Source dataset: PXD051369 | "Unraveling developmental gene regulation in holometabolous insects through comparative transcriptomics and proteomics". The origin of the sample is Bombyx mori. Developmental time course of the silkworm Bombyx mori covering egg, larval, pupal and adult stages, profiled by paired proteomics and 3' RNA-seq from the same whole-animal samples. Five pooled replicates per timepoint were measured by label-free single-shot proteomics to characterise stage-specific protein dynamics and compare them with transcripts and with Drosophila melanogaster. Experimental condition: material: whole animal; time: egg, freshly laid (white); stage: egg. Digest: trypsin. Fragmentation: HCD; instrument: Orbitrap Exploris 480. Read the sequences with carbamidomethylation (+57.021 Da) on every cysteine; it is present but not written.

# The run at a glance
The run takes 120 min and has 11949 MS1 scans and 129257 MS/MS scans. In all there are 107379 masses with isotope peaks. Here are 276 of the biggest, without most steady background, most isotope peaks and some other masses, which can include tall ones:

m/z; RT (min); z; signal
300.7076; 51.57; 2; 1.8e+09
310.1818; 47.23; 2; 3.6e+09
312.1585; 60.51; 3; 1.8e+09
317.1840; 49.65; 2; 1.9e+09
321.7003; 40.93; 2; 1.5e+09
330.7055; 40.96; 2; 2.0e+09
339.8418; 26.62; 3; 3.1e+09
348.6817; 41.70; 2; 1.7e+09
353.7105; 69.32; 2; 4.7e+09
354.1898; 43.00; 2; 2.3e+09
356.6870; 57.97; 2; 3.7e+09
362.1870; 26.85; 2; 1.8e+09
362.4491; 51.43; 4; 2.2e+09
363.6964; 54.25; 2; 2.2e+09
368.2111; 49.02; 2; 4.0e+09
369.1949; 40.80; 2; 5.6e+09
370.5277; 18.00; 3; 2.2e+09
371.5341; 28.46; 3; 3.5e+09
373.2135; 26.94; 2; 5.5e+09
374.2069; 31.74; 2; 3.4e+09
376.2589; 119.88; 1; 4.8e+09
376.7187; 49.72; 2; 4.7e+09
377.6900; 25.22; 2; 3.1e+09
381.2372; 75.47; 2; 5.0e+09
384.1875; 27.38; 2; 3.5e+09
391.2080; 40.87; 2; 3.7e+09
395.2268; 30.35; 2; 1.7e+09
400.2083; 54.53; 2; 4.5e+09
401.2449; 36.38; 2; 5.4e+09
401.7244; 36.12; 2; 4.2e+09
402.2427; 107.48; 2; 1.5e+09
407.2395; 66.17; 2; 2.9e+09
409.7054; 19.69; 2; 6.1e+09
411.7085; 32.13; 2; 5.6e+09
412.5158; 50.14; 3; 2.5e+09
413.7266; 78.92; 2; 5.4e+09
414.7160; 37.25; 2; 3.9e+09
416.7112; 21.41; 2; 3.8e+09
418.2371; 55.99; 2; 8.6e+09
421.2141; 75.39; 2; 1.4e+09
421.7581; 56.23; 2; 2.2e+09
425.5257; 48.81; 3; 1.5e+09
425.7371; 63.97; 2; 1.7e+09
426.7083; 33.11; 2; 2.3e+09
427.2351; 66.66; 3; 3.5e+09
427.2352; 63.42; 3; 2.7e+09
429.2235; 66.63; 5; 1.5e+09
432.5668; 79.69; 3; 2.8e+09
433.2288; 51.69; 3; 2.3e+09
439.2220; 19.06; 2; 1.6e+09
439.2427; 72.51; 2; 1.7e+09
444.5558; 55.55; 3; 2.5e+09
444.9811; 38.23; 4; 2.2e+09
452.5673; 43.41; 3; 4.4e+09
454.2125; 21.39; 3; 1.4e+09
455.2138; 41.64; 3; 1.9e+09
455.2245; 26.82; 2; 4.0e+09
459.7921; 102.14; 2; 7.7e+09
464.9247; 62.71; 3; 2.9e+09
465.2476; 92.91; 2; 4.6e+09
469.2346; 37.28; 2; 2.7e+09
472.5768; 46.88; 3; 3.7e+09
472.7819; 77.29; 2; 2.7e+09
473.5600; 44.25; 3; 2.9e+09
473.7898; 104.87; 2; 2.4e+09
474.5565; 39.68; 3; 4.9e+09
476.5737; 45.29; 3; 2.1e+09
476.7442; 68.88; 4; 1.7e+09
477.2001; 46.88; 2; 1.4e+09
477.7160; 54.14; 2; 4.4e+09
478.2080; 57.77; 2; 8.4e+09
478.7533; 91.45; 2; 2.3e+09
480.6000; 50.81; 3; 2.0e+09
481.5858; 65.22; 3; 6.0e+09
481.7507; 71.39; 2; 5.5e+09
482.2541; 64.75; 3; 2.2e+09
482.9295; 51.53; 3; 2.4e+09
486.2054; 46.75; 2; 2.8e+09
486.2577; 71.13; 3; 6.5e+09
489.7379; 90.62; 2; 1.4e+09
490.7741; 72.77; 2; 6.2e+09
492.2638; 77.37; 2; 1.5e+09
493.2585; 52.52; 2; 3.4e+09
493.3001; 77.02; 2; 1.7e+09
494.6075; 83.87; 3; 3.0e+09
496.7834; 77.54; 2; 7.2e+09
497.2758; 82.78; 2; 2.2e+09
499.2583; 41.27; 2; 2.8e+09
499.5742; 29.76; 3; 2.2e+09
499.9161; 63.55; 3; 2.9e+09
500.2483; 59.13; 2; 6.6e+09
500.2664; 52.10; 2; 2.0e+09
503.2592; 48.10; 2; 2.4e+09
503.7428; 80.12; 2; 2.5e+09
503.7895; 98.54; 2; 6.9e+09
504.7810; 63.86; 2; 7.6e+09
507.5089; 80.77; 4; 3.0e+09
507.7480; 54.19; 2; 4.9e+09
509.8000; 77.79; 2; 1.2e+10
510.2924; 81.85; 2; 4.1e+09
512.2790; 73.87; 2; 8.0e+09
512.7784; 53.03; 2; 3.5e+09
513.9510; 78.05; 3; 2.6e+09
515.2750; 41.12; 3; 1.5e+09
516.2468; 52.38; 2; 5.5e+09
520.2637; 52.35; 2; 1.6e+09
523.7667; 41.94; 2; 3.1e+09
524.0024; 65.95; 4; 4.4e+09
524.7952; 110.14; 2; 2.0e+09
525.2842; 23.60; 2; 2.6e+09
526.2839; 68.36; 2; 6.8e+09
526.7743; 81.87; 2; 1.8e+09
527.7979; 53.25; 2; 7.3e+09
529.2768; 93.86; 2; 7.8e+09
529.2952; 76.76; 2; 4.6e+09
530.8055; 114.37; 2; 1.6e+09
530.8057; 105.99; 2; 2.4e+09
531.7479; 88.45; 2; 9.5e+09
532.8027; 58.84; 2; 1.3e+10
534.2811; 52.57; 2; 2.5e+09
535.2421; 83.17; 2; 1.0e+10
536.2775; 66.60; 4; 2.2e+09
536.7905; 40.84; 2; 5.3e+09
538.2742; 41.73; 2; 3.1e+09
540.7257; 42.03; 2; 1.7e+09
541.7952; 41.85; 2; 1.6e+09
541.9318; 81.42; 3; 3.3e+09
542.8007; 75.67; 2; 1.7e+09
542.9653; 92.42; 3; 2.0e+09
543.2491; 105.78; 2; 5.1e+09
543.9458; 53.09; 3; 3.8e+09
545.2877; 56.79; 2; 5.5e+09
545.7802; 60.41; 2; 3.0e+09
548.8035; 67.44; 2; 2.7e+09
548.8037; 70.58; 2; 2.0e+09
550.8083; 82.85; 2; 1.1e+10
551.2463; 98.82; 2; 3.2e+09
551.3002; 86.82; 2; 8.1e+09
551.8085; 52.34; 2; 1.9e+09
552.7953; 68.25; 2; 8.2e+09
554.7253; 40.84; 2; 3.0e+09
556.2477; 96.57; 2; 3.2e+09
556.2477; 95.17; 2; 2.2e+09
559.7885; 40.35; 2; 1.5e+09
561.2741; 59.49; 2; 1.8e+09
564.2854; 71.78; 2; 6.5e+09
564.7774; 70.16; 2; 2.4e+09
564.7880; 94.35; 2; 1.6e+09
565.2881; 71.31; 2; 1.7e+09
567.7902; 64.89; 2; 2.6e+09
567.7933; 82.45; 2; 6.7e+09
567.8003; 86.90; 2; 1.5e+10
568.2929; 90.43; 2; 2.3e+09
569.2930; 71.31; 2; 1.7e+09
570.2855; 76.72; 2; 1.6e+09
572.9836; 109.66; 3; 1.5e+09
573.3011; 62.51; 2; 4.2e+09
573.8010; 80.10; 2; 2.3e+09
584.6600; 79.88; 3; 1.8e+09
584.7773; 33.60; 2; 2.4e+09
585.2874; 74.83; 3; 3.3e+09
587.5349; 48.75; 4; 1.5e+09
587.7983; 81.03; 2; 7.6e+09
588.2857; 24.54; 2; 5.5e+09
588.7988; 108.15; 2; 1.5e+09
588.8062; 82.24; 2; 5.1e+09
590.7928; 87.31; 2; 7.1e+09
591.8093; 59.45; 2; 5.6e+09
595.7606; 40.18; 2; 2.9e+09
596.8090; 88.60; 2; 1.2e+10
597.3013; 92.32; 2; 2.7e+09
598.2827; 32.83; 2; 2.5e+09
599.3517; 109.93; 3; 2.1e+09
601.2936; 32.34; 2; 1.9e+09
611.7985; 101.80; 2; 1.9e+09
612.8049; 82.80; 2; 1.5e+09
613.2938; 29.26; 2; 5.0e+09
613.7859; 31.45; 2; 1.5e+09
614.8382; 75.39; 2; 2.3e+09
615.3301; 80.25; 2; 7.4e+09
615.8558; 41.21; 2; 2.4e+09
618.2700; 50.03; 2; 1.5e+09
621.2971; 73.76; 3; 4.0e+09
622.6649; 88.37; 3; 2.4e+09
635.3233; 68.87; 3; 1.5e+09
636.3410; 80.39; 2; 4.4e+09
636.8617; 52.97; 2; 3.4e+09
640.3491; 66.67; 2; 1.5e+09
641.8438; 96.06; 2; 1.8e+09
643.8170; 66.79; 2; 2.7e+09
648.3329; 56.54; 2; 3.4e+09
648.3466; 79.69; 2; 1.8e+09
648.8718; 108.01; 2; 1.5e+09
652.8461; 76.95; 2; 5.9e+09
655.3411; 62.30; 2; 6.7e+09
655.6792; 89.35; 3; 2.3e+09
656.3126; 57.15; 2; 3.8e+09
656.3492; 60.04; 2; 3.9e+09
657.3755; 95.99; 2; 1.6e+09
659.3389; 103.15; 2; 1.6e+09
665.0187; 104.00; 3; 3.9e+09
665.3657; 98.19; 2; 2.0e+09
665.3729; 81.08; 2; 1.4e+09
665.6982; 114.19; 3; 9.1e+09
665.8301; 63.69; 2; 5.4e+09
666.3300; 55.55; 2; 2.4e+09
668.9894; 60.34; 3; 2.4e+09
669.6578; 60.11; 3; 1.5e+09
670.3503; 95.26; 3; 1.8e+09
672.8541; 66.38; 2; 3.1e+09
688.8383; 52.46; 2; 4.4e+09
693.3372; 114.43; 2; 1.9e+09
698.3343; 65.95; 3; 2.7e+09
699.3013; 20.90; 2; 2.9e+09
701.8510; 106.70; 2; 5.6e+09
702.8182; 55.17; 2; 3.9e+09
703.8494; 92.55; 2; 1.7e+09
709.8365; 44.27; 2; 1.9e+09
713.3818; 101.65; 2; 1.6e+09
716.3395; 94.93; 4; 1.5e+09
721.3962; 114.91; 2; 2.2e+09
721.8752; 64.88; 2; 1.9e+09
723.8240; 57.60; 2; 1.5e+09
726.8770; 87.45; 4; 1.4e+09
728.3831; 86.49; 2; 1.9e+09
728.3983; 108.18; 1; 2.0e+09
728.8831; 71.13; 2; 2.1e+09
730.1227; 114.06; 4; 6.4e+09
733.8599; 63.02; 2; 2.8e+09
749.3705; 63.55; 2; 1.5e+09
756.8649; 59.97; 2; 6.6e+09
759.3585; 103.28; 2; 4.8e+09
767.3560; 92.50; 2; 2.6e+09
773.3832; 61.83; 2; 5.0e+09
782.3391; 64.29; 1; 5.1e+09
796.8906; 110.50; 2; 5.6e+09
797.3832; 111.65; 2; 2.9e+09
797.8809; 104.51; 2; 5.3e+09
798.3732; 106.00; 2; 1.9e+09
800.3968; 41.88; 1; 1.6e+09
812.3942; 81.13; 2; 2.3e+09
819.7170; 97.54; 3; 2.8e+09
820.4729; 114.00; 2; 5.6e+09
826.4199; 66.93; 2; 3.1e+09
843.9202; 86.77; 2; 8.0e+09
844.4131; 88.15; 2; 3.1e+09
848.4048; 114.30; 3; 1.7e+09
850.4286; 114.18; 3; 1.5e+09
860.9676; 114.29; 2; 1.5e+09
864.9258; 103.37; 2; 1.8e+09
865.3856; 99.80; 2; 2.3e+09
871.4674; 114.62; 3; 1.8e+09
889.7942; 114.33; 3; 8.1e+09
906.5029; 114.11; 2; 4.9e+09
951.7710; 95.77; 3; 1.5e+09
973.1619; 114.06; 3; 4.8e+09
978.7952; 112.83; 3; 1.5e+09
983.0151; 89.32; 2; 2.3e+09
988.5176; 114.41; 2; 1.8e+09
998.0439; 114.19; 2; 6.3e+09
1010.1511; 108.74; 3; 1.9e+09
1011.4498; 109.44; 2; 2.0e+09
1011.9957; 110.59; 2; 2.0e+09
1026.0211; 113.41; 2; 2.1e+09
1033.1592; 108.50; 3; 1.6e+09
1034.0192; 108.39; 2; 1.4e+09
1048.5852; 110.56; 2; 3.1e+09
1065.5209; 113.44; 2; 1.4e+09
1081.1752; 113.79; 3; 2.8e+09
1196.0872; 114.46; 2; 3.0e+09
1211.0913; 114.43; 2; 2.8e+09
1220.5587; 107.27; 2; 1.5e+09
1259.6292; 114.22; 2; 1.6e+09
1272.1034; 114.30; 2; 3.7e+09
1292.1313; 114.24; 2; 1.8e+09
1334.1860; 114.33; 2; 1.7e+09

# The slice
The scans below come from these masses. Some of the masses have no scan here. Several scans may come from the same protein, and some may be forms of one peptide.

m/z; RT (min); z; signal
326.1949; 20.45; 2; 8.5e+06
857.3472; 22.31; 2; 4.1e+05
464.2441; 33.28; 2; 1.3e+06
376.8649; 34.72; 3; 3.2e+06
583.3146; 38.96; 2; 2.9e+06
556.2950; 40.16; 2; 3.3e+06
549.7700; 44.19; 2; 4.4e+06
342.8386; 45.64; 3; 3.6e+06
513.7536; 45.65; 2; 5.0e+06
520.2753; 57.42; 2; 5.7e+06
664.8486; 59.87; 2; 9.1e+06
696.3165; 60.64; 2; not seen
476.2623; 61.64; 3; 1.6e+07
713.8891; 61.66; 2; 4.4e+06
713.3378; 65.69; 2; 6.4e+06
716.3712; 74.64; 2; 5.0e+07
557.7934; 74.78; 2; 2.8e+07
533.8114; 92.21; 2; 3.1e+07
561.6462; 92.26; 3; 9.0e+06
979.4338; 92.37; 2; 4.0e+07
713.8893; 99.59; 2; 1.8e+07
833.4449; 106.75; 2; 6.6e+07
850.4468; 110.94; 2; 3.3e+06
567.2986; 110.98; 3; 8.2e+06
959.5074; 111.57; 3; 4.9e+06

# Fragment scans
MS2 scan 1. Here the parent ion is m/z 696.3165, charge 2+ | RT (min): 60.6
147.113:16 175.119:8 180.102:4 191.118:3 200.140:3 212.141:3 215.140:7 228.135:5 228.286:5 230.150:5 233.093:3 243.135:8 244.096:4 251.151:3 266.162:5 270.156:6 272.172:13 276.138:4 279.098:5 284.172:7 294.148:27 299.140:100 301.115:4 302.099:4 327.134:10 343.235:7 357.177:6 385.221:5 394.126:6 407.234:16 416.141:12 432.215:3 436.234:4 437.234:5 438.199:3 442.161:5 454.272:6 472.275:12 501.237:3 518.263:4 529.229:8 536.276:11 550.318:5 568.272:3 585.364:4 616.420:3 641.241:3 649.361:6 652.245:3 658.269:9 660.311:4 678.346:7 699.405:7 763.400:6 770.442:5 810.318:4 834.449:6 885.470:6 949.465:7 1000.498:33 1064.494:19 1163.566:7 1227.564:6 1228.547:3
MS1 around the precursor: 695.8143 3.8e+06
Assignments: 147.113 -> y1; 294.148 -> y2; 407.234 -> y3; 536.276 -> y4; 649.361 -> y5; 763.400 -> y6; 834.449 -> y7; 949.465 -> y8; 1064.494 -> y9; 1227.564 -> y10; 327.134 -> b2; 442.161 -> b3; 230.150 -> y2-CH4SO; 276.138 -> y2-H2O; 343.235 -> y3-CH4SO; 472.275 -> y4-CH4SO; 518.263 -> y4-H2O; 585.364 -> y5-CH4SO; 699.405 -> y6-CH4SO; 770.442 -> y7-CH4SO; 885.470 -> y8-CH4SO; 1000.498 -> y9-CH4SO; 1163.566 -> y10-CH4SO; 299.140 -> a2; 200.140 -> internal NI-CO; 215.140 -> internal IE-CO; 228.135 -> internal NI; 243.135 -> internal IE; 279.098 -> internal YD; 301.115 -> internal DAN; 302.099 -> internal DDA; 357.177 -> internal NIE; 394.126 -> internal YDD; 416.141 -> internal DDAN
Match: YYDDANIEIM(+15.99)K selected as M+1
How sure: very high
Other possibilities: none

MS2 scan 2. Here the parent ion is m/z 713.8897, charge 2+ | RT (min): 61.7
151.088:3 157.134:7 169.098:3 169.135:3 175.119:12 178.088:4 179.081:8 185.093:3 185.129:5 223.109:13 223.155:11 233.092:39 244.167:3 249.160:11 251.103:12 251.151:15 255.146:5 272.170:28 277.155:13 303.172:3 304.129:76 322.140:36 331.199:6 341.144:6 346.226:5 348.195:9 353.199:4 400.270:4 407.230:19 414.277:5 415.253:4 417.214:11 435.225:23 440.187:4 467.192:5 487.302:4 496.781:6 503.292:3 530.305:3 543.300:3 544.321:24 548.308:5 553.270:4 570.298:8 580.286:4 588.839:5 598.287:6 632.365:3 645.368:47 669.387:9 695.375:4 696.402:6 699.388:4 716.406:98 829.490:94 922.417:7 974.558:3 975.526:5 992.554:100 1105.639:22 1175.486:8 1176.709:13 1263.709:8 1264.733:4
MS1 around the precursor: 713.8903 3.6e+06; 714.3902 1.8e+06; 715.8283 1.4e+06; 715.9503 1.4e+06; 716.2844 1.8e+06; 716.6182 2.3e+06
Assignments: 175.119 -> y1; 272.170 -> y2; 400.270 -> y3; 487.302 -> y4; 544.321 -> y5; 645.368 -> y6; 716.406 -> y7; 829.490 -> y8; 415.253 -> y8++; 992.554 -> y9; 496.781 -> y9++; 1105.639 -> y10; 588.839 -> y11++; 1263.709 -> y12; 251.103 -> b2; 322.140 -> b3; 435.225 -> b4; 598.287 -> b5; 255.146 -> y2-NH3; 975.526 -> y9-NH3; 233.092 -> b2-H2O; 304.129 -> b3-H2O; 417.214 -> b4-H2O; 223.109 -> a2; 407.230 -> a4; 157.134 -> internal AL-CO; 185.129 -> internal AL; 249.160 -> internal LY-CO; 277.155 -> internal LY; 348.195 -> internal ALY
Match: YSALYLATGSKPR
How sure: very high
Other possibilities: none

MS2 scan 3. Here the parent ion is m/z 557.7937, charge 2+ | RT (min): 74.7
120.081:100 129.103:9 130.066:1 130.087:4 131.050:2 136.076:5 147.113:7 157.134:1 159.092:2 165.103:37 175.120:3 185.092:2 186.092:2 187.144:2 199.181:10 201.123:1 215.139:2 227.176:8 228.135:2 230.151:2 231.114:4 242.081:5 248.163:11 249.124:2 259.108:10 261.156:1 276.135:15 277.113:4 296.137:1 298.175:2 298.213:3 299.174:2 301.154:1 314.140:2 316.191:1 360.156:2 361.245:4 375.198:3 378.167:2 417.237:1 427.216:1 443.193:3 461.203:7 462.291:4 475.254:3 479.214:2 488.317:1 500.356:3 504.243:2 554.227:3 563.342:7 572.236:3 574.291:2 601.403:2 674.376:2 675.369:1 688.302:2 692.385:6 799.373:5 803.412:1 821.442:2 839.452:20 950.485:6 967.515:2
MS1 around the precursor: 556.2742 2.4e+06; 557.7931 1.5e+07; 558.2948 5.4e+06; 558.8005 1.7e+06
Assignments: 147.113 -> y1; 248.163 -> y2; 361.245 -> y3; 462.291 -> y4; 563.342 -> y5; 692.385 -> y6; 839.452 -> y7; 967.515 -> y8; 276.135 -> b2; 129.103 -> y1-H2O; 130.087 -> y1-NH3; 230.151 -> y2-H2O; 674.376 -> y6-H2O; 821.442 -> y7-H2O; 950.485 -> y8-NH3; 475.254 -> y8-H2O++; 259.108 -> b2-NH3; 187.144 -> internal TI-CO; 215.139 -> internal TI; 360.156 -> internal FET-H2O; 378.167 -> internal FET; 417.237 -> internal TTIT; 479.214 -> internal FETT; 120.081 -> Imm-F
Match: FQFETTITK
How sure: very high
Other possibilities: none

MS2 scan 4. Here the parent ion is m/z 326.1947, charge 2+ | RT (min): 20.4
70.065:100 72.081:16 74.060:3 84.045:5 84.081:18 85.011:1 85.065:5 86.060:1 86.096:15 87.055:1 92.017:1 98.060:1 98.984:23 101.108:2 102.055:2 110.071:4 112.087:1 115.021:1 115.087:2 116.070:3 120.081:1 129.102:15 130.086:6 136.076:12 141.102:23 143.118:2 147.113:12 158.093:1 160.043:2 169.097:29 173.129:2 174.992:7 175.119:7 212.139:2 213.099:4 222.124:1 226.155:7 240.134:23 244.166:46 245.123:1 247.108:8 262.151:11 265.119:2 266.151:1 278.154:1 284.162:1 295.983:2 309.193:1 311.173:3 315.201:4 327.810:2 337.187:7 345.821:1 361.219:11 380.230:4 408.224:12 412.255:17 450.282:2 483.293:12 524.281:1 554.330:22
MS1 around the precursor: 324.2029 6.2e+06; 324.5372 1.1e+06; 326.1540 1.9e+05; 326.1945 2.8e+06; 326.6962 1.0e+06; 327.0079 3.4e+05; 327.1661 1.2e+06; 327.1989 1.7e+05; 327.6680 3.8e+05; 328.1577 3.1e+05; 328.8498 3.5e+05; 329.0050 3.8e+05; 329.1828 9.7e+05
Assignments: none
Match: unidentified

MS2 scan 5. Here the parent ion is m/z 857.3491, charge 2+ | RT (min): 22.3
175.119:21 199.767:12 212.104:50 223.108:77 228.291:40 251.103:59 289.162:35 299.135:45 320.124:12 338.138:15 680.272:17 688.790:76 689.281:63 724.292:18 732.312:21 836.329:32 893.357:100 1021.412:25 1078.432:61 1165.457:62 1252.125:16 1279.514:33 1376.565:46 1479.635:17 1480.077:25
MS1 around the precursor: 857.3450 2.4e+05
Assignments: 175.119 -> y1; 289.162 -> y2; 836.329 -> y7; 893.357 -> y8; 1021.412 -> y9; 1078.432 -> y10; 1165.457 -> y11; 1279.514 -> y12; 1376.565 -> y13; 688.790 -> y13++; 732.312 -> y14++; 251.103 -> b2; 338.138 -> b3; 680.272 -> y13-NH3++; 320.124 -> b3-H2O; 223.108 -> a2; 212.104 -> internal PN; 299.135 -> internal SPN
Match: SYSPNSGQGGSCNENR
How sure: very high
Other possibilities: none

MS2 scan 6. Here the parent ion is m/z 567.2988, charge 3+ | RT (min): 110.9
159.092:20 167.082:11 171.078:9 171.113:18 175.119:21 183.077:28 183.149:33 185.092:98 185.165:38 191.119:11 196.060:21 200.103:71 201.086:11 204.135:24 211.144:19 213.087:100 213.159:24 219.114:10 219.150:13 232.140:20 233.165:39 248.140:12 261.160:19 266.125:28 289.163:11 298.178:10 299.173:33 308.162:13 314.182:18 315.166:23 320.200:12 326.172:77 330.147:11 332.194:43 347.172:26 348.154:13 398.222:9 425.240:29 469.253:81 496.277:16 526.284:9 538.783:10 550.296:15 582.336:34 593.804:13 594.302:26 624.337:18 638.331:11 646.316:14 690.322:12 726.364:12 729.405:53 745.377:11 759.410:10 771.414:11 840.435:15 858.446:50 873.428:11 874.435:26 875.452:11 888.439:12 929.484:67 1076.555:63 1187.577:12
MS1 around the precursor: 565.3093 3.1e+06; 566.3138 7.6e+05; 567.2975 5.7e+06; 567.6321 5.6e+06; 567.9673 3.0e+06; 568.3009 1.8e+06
Assignments: 204.135 -> y2; 332.194 -> y3; 469.253 -> y4; 582.336 -> y5; 729.405 -> y6; 858.446 -> y7; 929.484 -> y8; 1076.555 -> y9; 538.783 -> y9++; 638.331 -> y11++; 213.087 -> b2; 326.172 -> b3; 425.240 -> b4; 496.277 -> b5; 624.337 -> b6; 314.182 -> y3-H2O; 315.166 -> y3-NH3; 840.435 -> y7-H2O; 1187.577 -> y10-NH3; 593.804 -> y10-H2O++; 594.302 -> y10-NH3++; 308.162 -> b3-H2O; 185.092 -> a2; 298.178 -> a3; 171.113 -> internal VA; 183.077 -> internal AE-H2O; 183.149 -> internal PI-CO; 185.165 -> internal IV-CO; 191.119 -> internal FA-CO; 200.103 -> internal AQ; 201.086 -> internal AE; 211.144 -> internal PI; 213.159 -> internal IV; 219.114 -> internal FA; 233.165 -> internal FL-CO; 261.160 -> internal FL; 266.125 -> internal HQ; 299.173 -> internal VAQ; 330.147 -> internal FAE-H2O; 347.172 -> internal AQF; 348.154 -> internal FAE; 398.222 -> internal FLH
Match: DPIVAQFAEFLHQGK
How sure: very high
Other possibilities: none

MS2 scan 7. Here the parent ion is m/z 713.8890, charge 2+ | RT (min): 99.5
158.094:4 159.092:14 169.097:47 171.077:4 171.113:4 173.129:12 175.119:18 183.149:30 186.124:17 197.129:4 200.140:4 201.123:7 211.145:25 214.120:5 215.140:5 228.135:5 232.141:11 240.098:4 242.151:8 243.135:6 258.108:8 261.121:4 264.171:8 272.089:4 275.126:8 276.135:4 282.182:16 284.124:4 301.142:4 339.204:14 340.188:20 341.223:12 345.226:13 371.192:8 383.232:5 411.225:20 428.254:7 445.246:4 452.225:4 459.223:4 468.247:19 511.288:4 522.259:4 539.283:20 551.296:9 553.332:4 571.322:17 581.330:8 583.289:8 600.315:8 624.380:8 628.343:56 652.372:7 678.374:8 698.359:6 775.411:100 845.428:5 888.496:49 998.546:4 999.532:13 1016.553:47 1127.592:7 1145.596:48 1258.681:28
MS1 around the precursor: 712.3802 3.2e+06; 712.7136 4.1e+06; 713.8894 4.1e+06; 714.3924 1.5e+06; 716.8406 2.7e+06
Assignments: 175.119 -> y1; 232.141 -> y2; 345.226 -> y3; 571.322 -> y5; 628.343 -> y6; 775.411 -> y7; 888.496 -> y8; 1016.553 -> y9; 1145.596 -> y10; 1258.681 -> y11; 678.374 -> y12++; 169.097 -> b2; 282.182 -> b3; 411.225 -> b4; 539.283 -> b5; 652.372 -> b6; 158.094 -> y1-NH3; 998.546 -> y9-H2O; 999.532 -> y9-NH3; 1127.592 -> y10-H2O; 264.171 -> b3-H2O; 522.259 -> b5-NH3; 383.232 -> a4; 511.288 -> a5; 171.113 -> internal IG; 183.149 -> internal PL-CO; 211.145 -> internal PL; 215.140 -> internal LE-CO; 240.098 -> internal EQ-H2O; 242.151 -> internal QI; 243.135 -> internal LE; 258.108 -> internal EQ; 284.124 -> internal GPE; 340.188 -> internal PLE; 371.192 -> internal LEQ; 468.247 -> internal PLEQ; 581.330 -> internal PLEQI
Match: APLEQIFGPEIGR
How sure: very high
Other possibilities: none

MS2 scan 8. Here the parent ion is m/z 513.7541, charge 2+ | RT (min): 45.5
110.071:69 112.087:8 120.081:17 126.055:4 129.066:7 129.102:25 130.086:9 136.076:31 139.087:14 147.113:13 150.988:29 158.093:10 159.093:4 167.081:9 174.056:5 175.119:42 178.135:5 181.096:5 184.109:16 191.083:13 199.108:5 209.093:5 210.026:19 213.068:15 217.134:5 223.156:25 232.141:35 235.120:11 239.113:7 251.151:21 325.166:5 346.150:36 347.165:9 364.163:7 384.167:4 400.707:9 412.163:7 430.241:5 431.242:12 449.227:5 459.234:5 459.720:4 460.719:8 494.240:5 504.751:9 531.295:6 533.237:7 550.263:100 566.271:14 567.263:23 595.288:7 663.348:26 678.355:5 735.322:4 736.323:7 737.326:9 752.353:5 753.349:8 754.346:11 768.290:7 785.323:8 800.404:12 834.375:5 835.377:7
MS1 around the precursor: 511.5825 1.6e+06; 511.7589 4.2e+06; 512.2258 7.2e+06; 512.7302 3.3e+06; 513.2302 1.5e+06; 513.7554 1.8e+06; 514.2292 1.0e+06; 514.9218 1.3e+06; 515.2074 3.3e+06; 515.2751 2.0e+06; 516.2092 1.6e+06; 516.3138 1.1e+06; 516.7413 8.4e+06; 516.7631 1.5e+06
Assignments: 175.119 -> y1; 550.263 -> y4; 663.348 -> y5; 800.404 -> y6; 400.707 -> y6++; 449.227 -> y7++; 364.163 -> b3; 158.093 -> y1-NH3; 533.237 -> y4-NH3; 209.093 -> b2-H2O; 346.150 -> b3-H2O; 459.234 -> b4-H2O; 834.375 -> b7-H2O; 199.108 -> a2; 504.751 -> p-H2O++; 223.156 -> internal HL-CO; 235.120 -> internal PH; 251.151 -> internal HL; 110.071 -> Imm-H; 112.087 -> Imm-R-NH3; 136.076 -> Imm-Y
Match: EPHLPYDR
How sure: very high
Other possibilities: none

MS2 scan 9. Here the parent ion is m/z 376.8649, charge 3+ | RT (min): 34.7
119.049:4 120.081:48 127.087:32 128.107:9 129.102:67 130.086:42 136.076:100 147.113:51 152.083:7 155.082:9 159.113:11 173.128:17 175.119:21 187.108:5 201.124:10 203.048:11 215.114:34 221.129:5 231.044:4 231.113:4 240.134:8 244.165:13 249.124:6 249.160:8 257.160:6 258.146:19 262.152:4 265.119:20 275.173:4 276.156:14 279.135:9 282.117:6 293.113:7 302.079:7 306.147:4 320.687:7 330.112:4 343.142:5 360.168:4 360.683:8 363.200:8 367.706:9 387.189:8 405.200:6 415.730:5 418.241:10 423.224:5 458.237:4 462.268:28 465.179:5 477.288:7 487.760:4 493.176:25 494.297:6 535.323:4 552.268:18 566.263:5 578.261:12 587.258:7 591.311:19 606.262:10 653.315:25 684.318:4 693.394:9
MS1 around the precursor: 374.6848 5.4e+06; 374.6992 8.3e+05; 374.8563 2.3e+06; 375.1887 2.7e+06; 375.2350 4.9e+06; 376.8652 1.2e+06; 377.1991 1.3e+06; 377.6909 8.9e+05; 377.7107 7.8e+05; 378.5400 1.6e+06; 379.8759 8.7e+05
Assignments: 147.113 -> y1; 275.173 -> y2; 535.323 -> y4; 693.394 -> y6; 415.730 -> y7++; 487.760 -> y9++; 155.082 -> b2; 129.102 -> y1-H2O; 130.086 -> y1-NH3; 257.160 -> y2-H2O; 258.146 -> y2-NH3; 127.087 -> a2; 306.147 -> internal SAF; 120.081 -> Imm-F
Match: GPSGHSAFLQK
How sure: very high
Other possibilities: none

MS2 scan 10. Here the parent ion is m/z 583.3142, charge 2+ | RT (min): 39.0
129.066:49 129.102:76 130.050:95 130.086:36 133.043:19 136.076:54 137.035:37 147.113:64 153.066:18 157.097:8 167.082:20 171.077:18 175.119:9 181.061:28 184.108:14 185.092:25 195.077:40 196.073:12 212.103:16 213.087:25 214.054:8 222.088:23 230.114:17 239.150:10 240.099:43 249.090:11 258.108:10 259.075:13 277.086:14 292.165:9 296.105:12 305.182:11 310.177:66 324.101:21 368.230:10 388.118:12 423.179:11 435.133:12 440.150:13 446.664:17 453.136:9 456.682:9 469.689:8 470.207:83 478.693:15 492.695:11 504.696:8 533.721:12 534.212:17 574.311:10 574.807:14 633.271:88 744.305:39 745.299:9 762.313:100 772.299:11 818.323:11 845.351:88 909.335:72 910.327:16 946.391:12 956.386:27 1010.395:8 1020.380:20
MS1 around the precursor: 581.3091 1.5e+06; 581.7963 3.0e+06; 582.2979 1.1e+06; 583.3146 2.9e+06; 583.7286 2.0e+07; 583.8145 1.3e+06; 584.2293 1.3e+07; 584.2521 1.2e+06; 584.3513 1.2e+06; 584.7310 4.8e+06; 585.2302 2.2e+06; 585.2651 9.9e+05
Assignments: 147.113 -> y1; 305.182 -> y3; 129.102 -> y1-H2O; 130.086 -> y1-NH3; 239.150 -> b2-H2O; 574.311 -> p-H2O++; 574.807 -> p-NH3++
Match: QKGEFSAIGTK
How sure: low
Other possibilities: none

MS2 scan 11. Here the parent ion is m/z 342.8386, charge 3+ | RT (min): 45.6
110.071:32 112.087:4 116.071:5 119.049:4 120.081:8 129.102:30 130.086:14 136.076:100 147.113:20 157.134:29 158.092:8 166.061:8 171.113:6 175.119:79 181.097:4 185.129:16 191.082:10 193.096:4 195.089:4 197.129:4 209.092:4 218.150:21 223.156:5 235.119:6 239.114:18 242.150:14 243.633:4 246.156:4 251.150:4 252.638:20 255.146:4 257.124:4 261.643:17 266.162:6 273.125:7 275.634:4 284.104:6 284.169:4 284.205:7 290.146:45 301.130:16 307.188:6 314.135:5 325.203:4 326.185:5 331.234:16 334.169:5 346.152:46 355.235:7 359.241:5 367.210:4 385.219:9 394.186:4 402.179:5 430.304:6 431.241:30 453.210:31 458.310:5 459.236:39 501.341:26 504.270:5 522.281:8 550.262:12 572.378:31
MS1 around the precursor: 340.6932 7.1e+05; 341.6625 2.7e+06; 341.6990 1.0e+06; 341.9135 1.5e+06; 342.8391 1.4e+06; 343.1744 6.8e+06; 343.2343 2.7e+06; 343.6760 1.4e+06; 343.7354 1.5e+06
Assignments: 175.119 -> y1; 290.146 -> y2; 453.210 -> y3; 550.262 -> y4; 275.634 -> y4++; 158.092 -> y1-NH3; 209.092 -> b2-H2O; 346.152 -> b3-H2O; 459.236 -> b4-H2O; 223.156 -> internal HL-CO; 235.119 -> internal PH; 251.150 -> internal HL; 110.071 -> Imm-H; 112.087 -> Imm-R-NH3; 136.076 -> Imm-Y
Match: EPHLPYDR
How sure: very high
Other possibilities: none

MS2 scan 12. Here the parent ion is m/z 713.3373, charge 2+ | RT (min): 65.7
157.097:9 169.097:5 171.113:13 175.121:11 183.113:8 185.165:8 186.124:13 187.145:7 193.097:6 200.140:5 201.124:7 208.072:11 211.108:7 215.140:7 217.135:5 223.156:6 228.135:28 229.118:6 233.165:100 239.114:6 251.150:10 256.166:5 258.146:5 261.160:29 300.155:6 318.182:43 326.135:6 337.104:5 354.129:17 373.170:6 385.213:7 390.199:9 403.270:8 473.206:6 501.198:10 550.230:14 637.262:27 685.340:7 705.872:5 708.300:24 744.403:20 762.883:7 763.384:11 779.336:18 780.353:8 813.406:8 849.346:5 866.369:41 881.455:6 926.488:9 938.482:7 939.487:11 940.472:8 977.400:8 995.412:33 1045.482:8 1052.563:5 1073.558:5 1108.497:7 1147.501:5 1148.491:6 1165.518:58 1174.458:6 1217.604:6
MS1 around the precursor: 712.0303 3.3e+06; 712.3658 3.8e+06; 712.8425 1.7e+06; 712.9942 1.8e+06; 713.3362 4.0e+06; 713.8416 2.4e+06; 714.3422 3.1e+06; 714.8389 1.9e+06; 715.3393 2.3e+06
Assignments: 390.199 -> y3; 550.230 -> y4; 637.262 -> y5; 708.300 -> y6; 779.336 -> y7; 866.369 -> y8; 995.412 -> y9; 1108.497 -> y10; 1165.518 -> y11; 261.160 -> b2; 318.182 -> b3; 258.146 -> y2-H2O; 373.170 -> y3-NH3; 849.346 -> y8-NH3; 977.400 -> y9-H2O; 1147.501 -> y11-H2O; 1148.491 -> y11-NH3; 233.165 -> a2; 171.113 -> internal IG; 300.155 -> internal GLE
Match: FIGLESAASCNEK
How sure: very high
Other possibilities: none

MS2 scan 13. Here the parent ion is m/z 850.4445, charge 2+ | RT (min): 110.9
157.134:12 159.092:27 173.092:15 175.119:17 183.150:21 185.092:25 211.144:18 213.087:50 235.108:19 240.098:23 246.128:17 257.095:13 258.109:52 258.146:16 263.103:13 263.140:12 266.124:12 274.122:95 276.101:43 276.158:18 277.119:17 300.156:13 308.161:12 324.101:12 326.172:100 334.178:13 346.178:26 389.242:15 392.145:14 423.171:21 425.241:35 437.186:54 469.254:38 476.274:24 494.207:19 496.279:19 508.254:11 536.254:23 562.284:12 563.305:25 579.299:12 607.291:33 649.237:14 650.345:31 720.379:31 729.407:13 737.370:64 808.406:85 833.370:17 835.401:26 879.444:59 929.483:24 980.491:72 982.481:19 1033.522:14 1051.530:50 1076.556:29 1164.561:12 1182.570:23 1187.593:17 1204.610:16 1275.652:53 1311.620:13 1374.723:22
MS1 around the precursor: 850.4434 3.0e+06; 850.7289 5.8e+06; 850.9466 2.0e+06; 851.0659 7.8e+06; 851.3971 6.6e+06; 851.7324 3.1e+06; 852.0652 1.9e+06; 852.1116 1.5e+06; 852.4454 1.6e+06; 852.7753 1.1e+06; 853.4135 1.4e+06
The same neutral mass as scan 6, at another charge and at about the same time. Shared peaks include that scan's b2, b3, b4, b5, y4, y6, y8 and y9.
Assignments: 469.254 -> y4; 729.407 -> y6; 929.483 -> y8; 1076.556 -> y9; 1204.610 -> y10; 1275.652 -> y11; 1374.723 -> y12; 213.087 -> b2; 326.172 -> b3; 425.241 -> b4; 496.279 -> b5; 1187.593 -> y10-NH3; 308.161 -> b3-H2O; 185.092 -> a2
Match: DPIVAQFAEFLHQGK
How sure: very high
Other possibilities: none
Likely also present: LCYVALDFEQEMATAASSSSLEK (3+, m/z 850.73): 274.122 -> b2; 276.158 -> y2; 389.242 -> y3; 437.186 -> b3; 476.274 -> y4; 536.254 -> b4; 563.305 -> y5; 607.291 -> b5; 720.379 -> b6; 737.370 -> y7; 808.406 -> y8; 835.401 -> b7; 879.444 -> y9; 980.491 -> y10; 1051.530 -> y11; 1182.570 -> y12; 1311.620 -> y13

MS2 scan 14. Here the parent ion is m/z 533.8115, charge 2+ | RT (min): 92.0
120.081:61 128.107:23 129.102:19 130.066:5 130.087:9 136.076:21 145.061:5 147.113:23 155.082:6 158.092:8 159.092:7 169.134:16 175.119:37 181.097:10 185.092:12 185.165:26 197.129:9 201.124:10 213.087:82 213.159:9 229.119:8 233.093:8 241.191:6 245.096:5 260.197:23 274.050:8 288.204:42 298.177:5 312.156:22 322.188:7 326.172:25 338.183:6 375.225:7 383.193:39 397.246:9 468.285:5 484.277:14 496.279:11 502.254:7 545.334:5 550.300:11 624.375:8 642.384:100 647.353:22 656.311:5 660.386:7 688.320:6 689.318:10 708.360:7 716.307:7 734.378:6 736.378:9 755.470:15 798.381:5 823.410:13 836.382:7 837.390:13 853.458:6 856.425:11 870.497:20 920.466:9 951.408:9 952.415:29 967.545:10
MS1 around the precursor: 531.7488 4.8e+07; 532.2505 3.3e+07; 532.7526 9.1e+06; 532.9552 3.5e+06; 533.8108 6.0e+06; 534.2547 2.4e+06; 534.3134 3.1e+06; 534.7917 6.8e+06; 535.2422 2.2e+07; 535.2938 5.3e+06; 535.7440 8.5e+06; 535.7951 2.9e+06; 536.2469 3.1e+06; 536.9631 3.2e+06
Assignments: 147.113 -> y1; 260.197 -> y2; 375.225 -> y3; 545.334 -> y5; 642.384 -> y6; 755.470 -> y7; 870.497 -> y8; 967.545 -> y9; 484.277 -> y9++; 197.129 -> b2; 312.156 -> b3; 129.102 -> y1-H2O; 130.087 -> y1-NH3; 624.375 -> y6-H2O; 169.134 -> a2; 326.172 -> internal PDI; 383.193 -> internal DIPG; 496.279 -> internal PGIDL
Match: VPDIPGIDLK
How sure: very high
Other possibilities: none

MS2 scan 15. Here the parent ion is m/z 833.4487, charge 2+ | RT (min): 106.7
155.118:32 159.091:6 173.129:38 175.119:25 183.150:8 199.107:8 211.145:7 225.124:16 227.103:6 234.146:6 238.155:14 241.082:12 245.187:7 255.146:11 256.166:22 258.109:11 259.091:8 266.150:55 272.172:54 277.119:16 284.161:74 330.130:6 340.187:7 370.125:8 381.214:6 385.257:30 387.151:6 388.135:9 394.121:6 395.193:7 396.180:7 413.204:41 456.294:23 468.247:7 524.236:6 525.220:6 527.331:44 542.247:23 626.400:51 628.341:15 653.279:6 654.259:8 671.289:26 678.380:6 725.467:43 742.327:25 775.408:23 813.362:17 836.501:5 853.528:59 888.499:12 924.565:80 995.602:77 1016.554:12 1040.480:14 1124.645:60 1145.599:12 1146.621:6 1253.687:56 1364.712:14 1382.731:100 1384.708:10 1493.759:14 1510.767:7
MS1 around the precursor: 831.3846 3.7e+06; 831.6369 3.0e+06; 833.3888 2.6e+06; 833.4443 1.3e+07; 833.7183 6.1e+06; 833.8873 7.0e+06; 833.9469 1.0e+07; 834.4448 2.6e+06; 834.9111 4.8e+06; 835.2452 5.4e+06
Compared with scan 7, this peptide measures about 239.12 Da heavier. The peaks in common include that scan's y1, y6, y7, y8, y9, y10 and y12++.
Assignments: 175.119 -> y1; 628.341 -> y6; 775.408 -> y7; 888.499 -> y8; 1016.554 -> y9; 1145.599 -> y10; 678.380 -> y12++
Match: (-17.03)-QKAPLEQIFGPEIGR
How sure: high
Other possibilities: none

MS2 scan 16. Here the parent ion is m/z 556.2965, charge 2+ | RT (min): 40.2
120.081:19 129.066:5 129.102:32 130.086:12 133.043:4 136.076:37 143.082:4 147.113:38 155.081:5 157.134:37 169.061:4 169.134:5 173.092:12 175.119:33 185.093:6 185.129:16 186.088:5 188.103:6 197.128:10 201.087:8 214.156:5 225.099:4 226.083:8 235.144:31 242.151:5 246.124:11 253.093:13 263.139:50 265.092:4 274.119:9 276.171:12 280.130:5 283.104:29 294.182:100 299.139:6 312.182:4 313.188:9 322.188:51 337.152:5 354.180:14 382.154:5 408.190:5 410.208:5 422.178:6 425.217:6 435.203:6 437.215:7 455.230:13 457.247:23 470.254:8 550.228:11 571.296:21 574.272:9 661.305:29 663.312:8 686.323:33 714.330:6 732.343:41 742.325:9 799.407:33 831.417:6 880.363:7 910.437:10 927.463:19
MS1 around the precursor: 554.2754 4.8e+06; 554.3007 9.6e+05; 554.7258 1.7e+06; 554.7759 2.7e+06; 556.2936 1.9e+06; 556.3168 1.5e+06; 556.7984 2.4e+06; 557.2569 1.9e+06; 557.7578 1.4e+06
Assignments: none
Match: unidentified

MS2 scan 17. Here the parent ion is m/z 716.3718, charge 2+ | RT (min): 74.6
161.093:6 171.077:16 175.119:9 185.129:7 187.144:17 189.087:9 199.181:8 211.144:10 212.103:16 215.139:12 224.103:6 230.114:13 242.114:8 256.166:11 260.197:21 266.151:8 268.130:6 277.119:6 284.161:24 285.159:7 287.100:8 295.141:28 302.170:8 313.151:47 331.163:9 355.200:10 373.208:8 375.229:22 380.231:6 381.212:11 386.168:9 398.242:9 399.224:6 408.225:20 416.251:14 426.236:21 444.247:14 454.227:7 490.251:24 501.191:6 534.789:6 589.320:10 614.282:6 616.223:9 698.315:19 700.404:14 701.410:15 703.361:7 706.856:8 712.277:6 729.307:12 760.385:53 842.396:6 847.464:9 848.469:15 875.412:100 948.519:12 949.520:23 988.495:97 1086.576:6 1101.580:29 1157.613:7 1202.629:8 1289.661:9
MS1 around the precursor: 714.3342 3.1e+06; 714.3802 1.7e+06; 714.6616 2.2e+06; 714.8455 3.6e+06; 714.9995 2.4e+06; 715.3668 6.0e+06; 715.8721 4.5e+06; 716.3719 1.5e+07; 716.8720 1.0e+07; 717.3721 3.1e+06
Assignments: 260.197 -> y2; 375.229 -> y3; 490.251 -> y4; 589.320 -> y5; 703.361 -> y6; 760.385 -> y7; 875.412 -> y8; 988.495 -> y9; 1101.580 -> y10; 1202.629 -> y11; 1289.661 -> y12; 230.114 -> b3; 331.163 -> b4; 444.247 -> b5; 212.103 -> b3-H2O; 313.151 -> b4-H2O; 426.236 -> b5-H2O; 416.251 -> a5; 161.093 -> internal ST-CO; 171.077 -> internal ST-H2O; 187.144 -> internal TL-CO; 189.087 -> internal ST; 215.139 -> internal TL; 284.161 -> internal STL-H2O; 287.100 -> internal DGN; 302.170 -> internal STL; 373.208 -> internal ASTL; 386.168 -> internal DGNV; 399.224 -> internal LIDG
Match: AASTLIDGNVDDLK
How sure: very high
Other possibilities: none

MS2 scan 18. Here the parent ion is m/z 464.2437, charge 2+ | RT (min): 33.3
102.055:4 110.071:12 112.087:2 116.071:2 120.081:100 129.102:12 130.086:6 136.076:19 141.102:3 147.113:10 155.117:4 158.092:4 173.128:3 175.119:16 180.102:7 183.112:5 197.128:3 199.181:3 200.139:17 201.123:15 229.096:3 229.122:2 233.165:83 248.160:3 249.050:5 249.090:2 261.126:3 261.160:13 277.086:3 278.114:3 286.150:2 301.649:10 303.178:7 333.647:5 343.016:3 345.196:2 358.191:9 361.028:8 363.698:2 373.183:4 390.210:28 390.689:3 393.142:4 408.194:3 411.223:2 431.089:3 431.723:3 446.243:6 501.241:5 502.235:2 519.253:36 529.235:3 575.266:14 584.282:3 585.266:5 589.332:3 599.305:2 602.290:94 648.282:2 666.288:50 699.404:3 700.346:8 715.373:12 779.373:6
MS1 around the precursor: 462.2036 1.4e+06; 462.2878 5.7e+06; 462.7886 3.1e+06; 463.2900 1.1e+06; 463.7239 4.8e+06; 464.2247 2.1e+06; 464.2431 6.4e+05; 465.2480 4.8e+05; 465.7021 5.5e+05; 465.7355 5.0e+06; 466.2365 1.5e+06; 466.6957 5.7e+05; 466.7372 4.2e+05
Assignments: 147.113 -> y1; 248.160 -> y2; 411.223 -> y3; 599.305 -> y5; 700.346 -> y6; 129.102 -> y1-H2O; 130.086 -> y1-NH3; 200.139 -> a2; 136.076 -> Imm-Y
Match: NITSTYTK
How sure: moderate
Other possibilities: none
Likely also present: FIM(+15.99)ESGAR (2+, m/z 463.72): 175.119 -> y1; 261.160 -> b2; 303.178 -> y3; 390.210 -> y4; 408.194 -> b3; 519.253 -> y5; 666.288 -> y6; 779.373 -> y7

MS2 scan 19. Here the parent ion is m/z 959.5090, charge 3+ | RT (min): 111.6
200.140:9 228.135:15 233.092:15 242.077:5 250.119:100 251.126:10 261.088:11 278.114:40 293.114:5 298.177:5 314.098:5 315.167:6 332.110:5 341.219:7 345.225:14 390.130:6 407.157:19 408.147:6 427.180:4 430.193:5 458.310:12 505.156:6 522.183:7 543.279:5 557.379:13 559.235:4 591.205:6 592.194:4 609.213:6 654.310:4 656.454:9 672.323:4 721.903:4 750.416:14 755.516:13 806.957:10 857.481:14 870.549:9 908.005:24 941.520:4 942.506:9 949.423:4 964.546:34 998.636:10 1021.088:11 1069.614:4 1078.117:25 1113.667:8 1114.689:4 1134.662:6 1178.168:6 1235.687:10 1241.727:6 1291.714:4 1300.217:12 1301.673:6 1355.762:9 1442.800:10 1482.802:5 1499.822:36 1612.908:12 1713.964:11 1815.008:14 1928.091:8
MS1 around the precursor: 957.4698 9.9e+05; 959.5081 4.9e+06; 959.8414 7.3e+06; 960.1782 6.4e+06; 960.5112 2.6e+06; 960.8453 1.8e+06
Assignments: 345.225 -> y3; 458.310 -> y4; 557.379 -> y5; 656.454 -> y6; 755.516 -> y7; 870.549 -> y8; 998.636 -> y9; 1113.667 -> y10; 1241.727 -> y11; 1355.762 -> y12; 1442.800 -> y13; 721.903 -> y13++; 1499.822 -> y14; 750.416 -> y14++; 1612.908 -> y15; 806.957 -> y15++; 1713.964 -> y16; 857.481 -> y16++; 1815.008 -> y17; 908.005 -> y17++; 1928.091 -> y18; 964.546 -> y18++; 1021.088 -> y19++; 1078.117 -> y20++; 1134.662 -> y21++; 1178.168 -> y22++; 1235.687 -> y23++; 1300.217 -> y24++; 278.114 -> b2; 407.157 -> b3; 522.183 -> b4; 609.213 -> b5; 949.423 -> b8; 1482.802 -> y14-NH3; 261.088 -> b2-NH3; 390.130 -> b3-NH3; 505.156 -> b4-NH3; 591.205 -> b5-H2O; 592.194 -> b5-NH3; 250.119 -> a2; 200.140 -> internal IN-CO; 228.135 -> internal IN; 293.114 -> internal YE; 314.098 -> internal EDS-H2O; 315.167 -> internal SIN; 332.110 -> internal EDS; 341.219 -> internal INI; 430.193 -> internal DSIN
Match: NYEDSINILTTLGSNQDKDVVVLGLR
How sure: very high
Other possibilities: none

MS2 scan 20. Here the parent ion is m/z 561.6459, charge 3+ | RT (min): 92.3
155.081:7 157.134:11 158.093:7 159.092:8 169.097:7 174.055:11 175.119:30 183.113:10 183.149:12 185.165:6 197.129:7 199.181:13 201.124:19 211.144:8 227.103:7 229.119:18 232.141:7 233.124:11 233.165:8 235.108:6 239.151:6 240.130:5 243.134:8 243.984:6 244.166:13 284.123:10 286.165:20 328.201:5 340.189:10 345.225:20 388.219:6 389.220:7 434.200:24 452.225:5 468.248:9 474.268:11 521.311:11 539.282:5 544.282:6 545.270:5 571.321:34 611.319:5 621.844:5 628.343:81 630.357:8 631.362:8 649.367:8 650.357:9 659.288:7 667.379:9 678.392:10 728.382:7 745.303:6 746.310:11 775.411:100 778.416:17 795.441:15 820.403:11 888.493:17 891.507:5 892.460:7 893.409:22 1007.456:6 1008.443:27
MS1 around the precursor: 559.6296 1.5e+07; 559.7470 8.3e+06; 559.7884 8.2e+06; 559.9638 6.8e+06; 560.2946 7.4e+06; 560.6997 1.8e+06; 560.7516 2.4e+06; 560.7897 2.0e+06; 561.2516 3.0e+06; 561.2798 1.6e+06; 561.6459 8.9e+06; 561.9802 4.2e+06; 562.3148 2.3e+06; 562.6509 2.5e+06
Relative to scan 15, the neutral mass is about 17.03 Da heavier. The peaks in common include scan 15's y1, y6, y7 and y8.
Assignments: 175.119 -> y1; 232.141 -> y2; 345.225 -> y3; 474.268 -> y4; 571.321 -> y5; 286.165 -> y5++; 628.343 -> y6; 775.411 -> y7; 888.493 -> y8; 328.201 -> b3; 667.379 -> b6; 795.441 -> b7; 158.093 -> y1-NH3; 611.319 -> y6-NH3; 239.151 -> b2-H2O; 521.311 -> b5-NH3; 649.367 -> b6-H2O; 650.357 -> b6-NH3; 778.416 -> b7-NH3; 389.220 -> b7-H2O++; 155.081 -> internal GP; 169.097 -> internal AP; 183.149 -> internal PL-CO; 211.144 -> internal PL; 227.103 -> internal PE; 243.134 -> internal LE; 284.123 -> internal GPE; 340.189 -> internal PLE; 468.248 -> internal PLEQ
Match: QKAPLEQIFGPEIGR
How sure: very high
Other possibilities: none

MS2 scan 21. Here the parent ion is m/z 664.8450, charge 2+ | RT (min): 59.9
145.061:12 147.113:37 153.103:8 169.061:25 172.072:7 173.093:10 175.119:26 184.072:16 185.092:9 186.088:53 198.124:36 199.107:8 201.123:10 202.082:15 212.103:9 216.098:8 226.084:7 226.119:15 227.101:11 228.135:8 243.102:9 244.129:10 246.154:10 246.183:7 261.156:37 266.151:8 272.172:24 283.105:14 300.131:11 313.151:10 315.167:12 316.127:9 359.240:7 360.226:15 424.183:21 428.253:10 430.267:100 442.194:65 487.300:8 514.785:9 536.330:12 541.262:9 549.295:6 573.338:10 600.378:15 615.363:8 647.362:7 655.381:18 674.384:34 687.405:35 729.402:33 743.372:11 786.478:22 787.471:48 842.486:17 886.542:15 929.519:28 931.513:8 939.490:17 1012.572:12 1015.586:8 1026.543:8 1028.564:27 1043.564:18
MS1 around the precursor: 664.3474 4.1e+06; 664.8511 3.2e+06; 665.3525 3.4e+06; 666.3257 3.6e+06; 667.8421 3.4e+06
Assignments: 175.119 -> y1; 246.154 -> y2; 359.240 -> y3; 487.300 -> y4; 615.363 -> y5; 729.402 -> y6; 842.486 -> y7; 929.519 -> y8; 1043.564 -> y9; 1026.543 -> y9-NH3; 145.061 -> a2
Match: GDLNSLNQQIAR
How sure: high
Other possibilities: none

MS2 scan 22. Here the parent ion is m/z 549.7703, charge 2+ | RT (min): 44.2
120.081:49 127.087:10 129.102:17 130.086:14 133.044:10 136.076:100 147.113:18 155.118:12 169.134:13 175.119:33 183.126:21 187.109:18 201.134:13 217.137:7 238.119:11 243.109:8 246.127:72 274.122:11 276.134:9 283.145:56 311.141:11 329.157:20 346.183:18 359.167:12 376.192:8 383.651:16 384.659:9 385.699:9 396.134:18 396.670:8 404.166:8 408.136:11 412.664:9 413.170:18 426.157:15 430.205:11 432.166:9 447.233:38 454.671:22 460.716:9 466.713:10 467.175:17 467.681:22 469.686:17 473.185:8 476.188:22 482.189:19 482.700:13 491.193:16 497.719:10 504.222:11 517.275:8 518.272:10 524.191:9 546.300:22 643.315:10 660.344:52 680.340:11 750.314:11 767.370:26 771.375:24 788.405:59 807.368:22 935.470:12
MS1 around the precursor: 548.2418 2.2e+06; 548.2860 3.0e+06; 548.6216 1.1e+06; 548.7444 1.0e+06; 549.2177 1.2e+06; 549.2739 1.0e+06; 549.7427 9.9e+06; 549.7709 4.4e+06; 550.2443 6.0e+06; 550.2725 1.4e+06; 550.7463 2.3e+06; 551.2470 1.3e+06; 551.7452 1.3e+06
Assignments: 175.119 -> y1; 346.183 -> y3; 447.233 -> y4; 546.300 -> y5; 660.344 -> y6; 788.405 -> y7; 935.470 -> y8; 311.141 -> b2; 329.157 -> y3-NH3; 430.205 -> y4-NH3; 643.315 -> y6-NH3; 771.375 -> y7-NH3; 385.699 -> y7-H2O++; 283.145 -> a2; 243.109 -> internal QN; 276.134 -> internal FQ; 120.081 -> Imm-F; 136.076 -> Imm-Y
Match: YFQNVTGNR
How sure: very high
Other possibilities: none

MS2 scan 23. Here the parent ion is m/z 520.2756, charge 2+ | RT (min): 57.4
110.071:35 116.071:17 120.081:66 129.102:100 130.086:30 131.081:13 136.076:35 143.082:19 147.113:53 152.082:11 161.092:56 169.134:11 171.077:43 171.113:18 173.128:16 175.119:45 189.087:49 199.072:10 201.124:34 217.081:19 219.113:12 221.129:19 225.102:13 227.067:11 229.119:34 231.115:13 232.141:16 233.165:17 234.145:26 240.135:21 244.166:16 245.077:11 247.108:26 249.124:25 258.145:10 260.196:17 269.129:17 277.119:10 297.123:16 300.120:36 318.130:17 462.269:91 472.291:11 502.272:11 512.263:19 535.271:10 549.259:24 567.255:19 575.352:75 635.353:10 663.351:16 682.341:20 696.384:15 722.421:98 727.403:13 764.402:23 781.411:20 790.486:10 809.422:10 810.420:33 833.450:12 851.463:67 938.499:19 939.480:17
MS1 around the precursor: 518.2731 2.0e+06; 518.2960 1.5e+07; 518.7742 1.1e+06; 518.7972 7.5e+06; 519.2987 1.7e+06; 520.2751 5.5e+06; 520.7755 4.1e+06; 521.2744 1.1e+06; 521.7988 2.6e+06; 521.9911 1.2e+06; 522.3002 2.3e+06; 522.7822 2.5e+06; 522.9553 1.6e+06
Assignments: 175.119 -> y1; 462.269 -> y4; 575.352 -> y5; 722.421 -> y6; 851.463 -> y7; 938.499 -> y8; 189.087 -> b2; 318.130 -> b3; 833.450 -> y7-H2O; 171.077 -> b2-H2O; 300.120 -> b3-H2O; 161.092 -> a2; 120.081 -> Imm-F
Match: TSEFISTVR
How sure: very high
Other possibilities: none

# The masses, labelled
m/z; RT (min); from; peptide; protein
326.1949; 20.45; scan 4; unknown; -
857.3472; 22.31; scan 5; SYSPNSGQGGSCNENR; Rieske domain-containing protein (A0A8R2AIR2)
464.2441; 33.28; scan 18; NITSTYTK (uncertain); t-SNARE coiled-coil homology domain-containing protein (A0A8R2DJZ1), if the peptide is right
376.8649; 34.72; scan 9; GPSGHSAFLQK; cAMP-regulated phosphoprotein 19 (A0A8R2ATA7)
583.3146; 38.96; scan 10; QKGEFSAIGTK (only a guess); Rieske domain-containing protein (A0A8R2AIR2), if the peptide is right
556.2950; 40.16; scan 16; unknown; -
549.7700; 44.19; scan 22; YFQNVTGNR; t-SNARE coiled-coil homology domain-containing protein (A0A8R2DJZ1)
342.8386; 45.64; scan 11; EPHLPYDR; Rieske domain-containing protein (A0A8R2AIR2)
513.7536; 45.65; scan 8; EPHLPYDR; Rieske domain-containing protein (A0A8R2AIR2)
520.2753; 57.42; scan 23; TSEFISTVR; t-SNARE coiled-coil homology domain-containing protein (A0A8R2DJZ1)
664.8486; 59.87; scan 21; GDLNSLNQQIAR; t-SNARE coiled-coil homology domain-containing protein (A0A8R2DJZ1)
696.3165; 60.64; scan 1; YYDDANIEIM(+15.99)K selected as M+1; Rieske domain-containing protein (A0A8R2AIR2)
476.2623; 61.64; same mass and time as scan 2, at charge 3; YSALYLATGSKPR; Rieske domain-containing protein (A0A8R2AIR2)
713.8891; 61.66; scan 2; YSALYLATGSKPR; Rieske domain-containing protein (A0A8R2AIR2)
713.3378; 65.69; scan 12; FIGLESAASCNEK; Rieske domain-containing protein (A0A8R2AIR2)
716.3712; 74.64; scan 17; AASTLIDGNVDDLK; Rieske domain-containing protein (A0A8R2AIR2)
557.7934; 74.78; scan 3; FQFETTITK; Rieske domain-containing protein (A0A8R2AIR2)
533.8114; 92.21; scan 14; VPDIPGIDLK; Rieske domain-containing protein (A0A8R2AIR2)
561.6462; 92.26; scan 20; QKAPLEQIFGPEIGR; Rieske domain-containing protein (A0A8R2AIR2)
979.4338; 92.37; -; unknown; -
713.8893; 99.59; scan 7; APLEQIFGPEIGR; Rieske domain-containing protein (A0A8R2AIR2)
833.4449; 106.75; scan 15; (-17.03)-QKAPLEQIFGPEIGR; Rieske domain-containing protein (A0A8R2AIR2)
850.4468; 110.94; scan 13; DPIVAQFAEFLHQGK; Rieske domain-containing protein (A0A8R2AIR2)
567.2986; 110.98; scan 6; DPIVAQFAEFLHQGK; Rieske domain-containing protein (A0A8R2AIR2)
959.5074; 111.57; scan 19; NYEDSINILTTLGSNQDKDVVVLGLR; Rieske domain-containing protein (A0A8R2AIR2)

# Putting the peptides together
- Scans 1, 2, 3, 5, 6, 7, 8, 11, 12, 13, 14, 15, 17, 19 and 20: 12 peptides of Rieske domain-containing protein (A0A8R2AIR2). These scans cover residues 56-71, 241-248, 270-280, 304-326, 333-371, 381-395, 408-416, 547-560 and 581-595 of its 614 residues. Scan 10 may belong here too.
- Scans 21, 22 and 23: 3 peptides of t-SNARE coiled-coil homology domain-containing protein (732925, A0A8R2DJZ1). These scans cover residues 86-94, 168-179 and 336-344 of its 366 residues. Scan 18 may belong here too.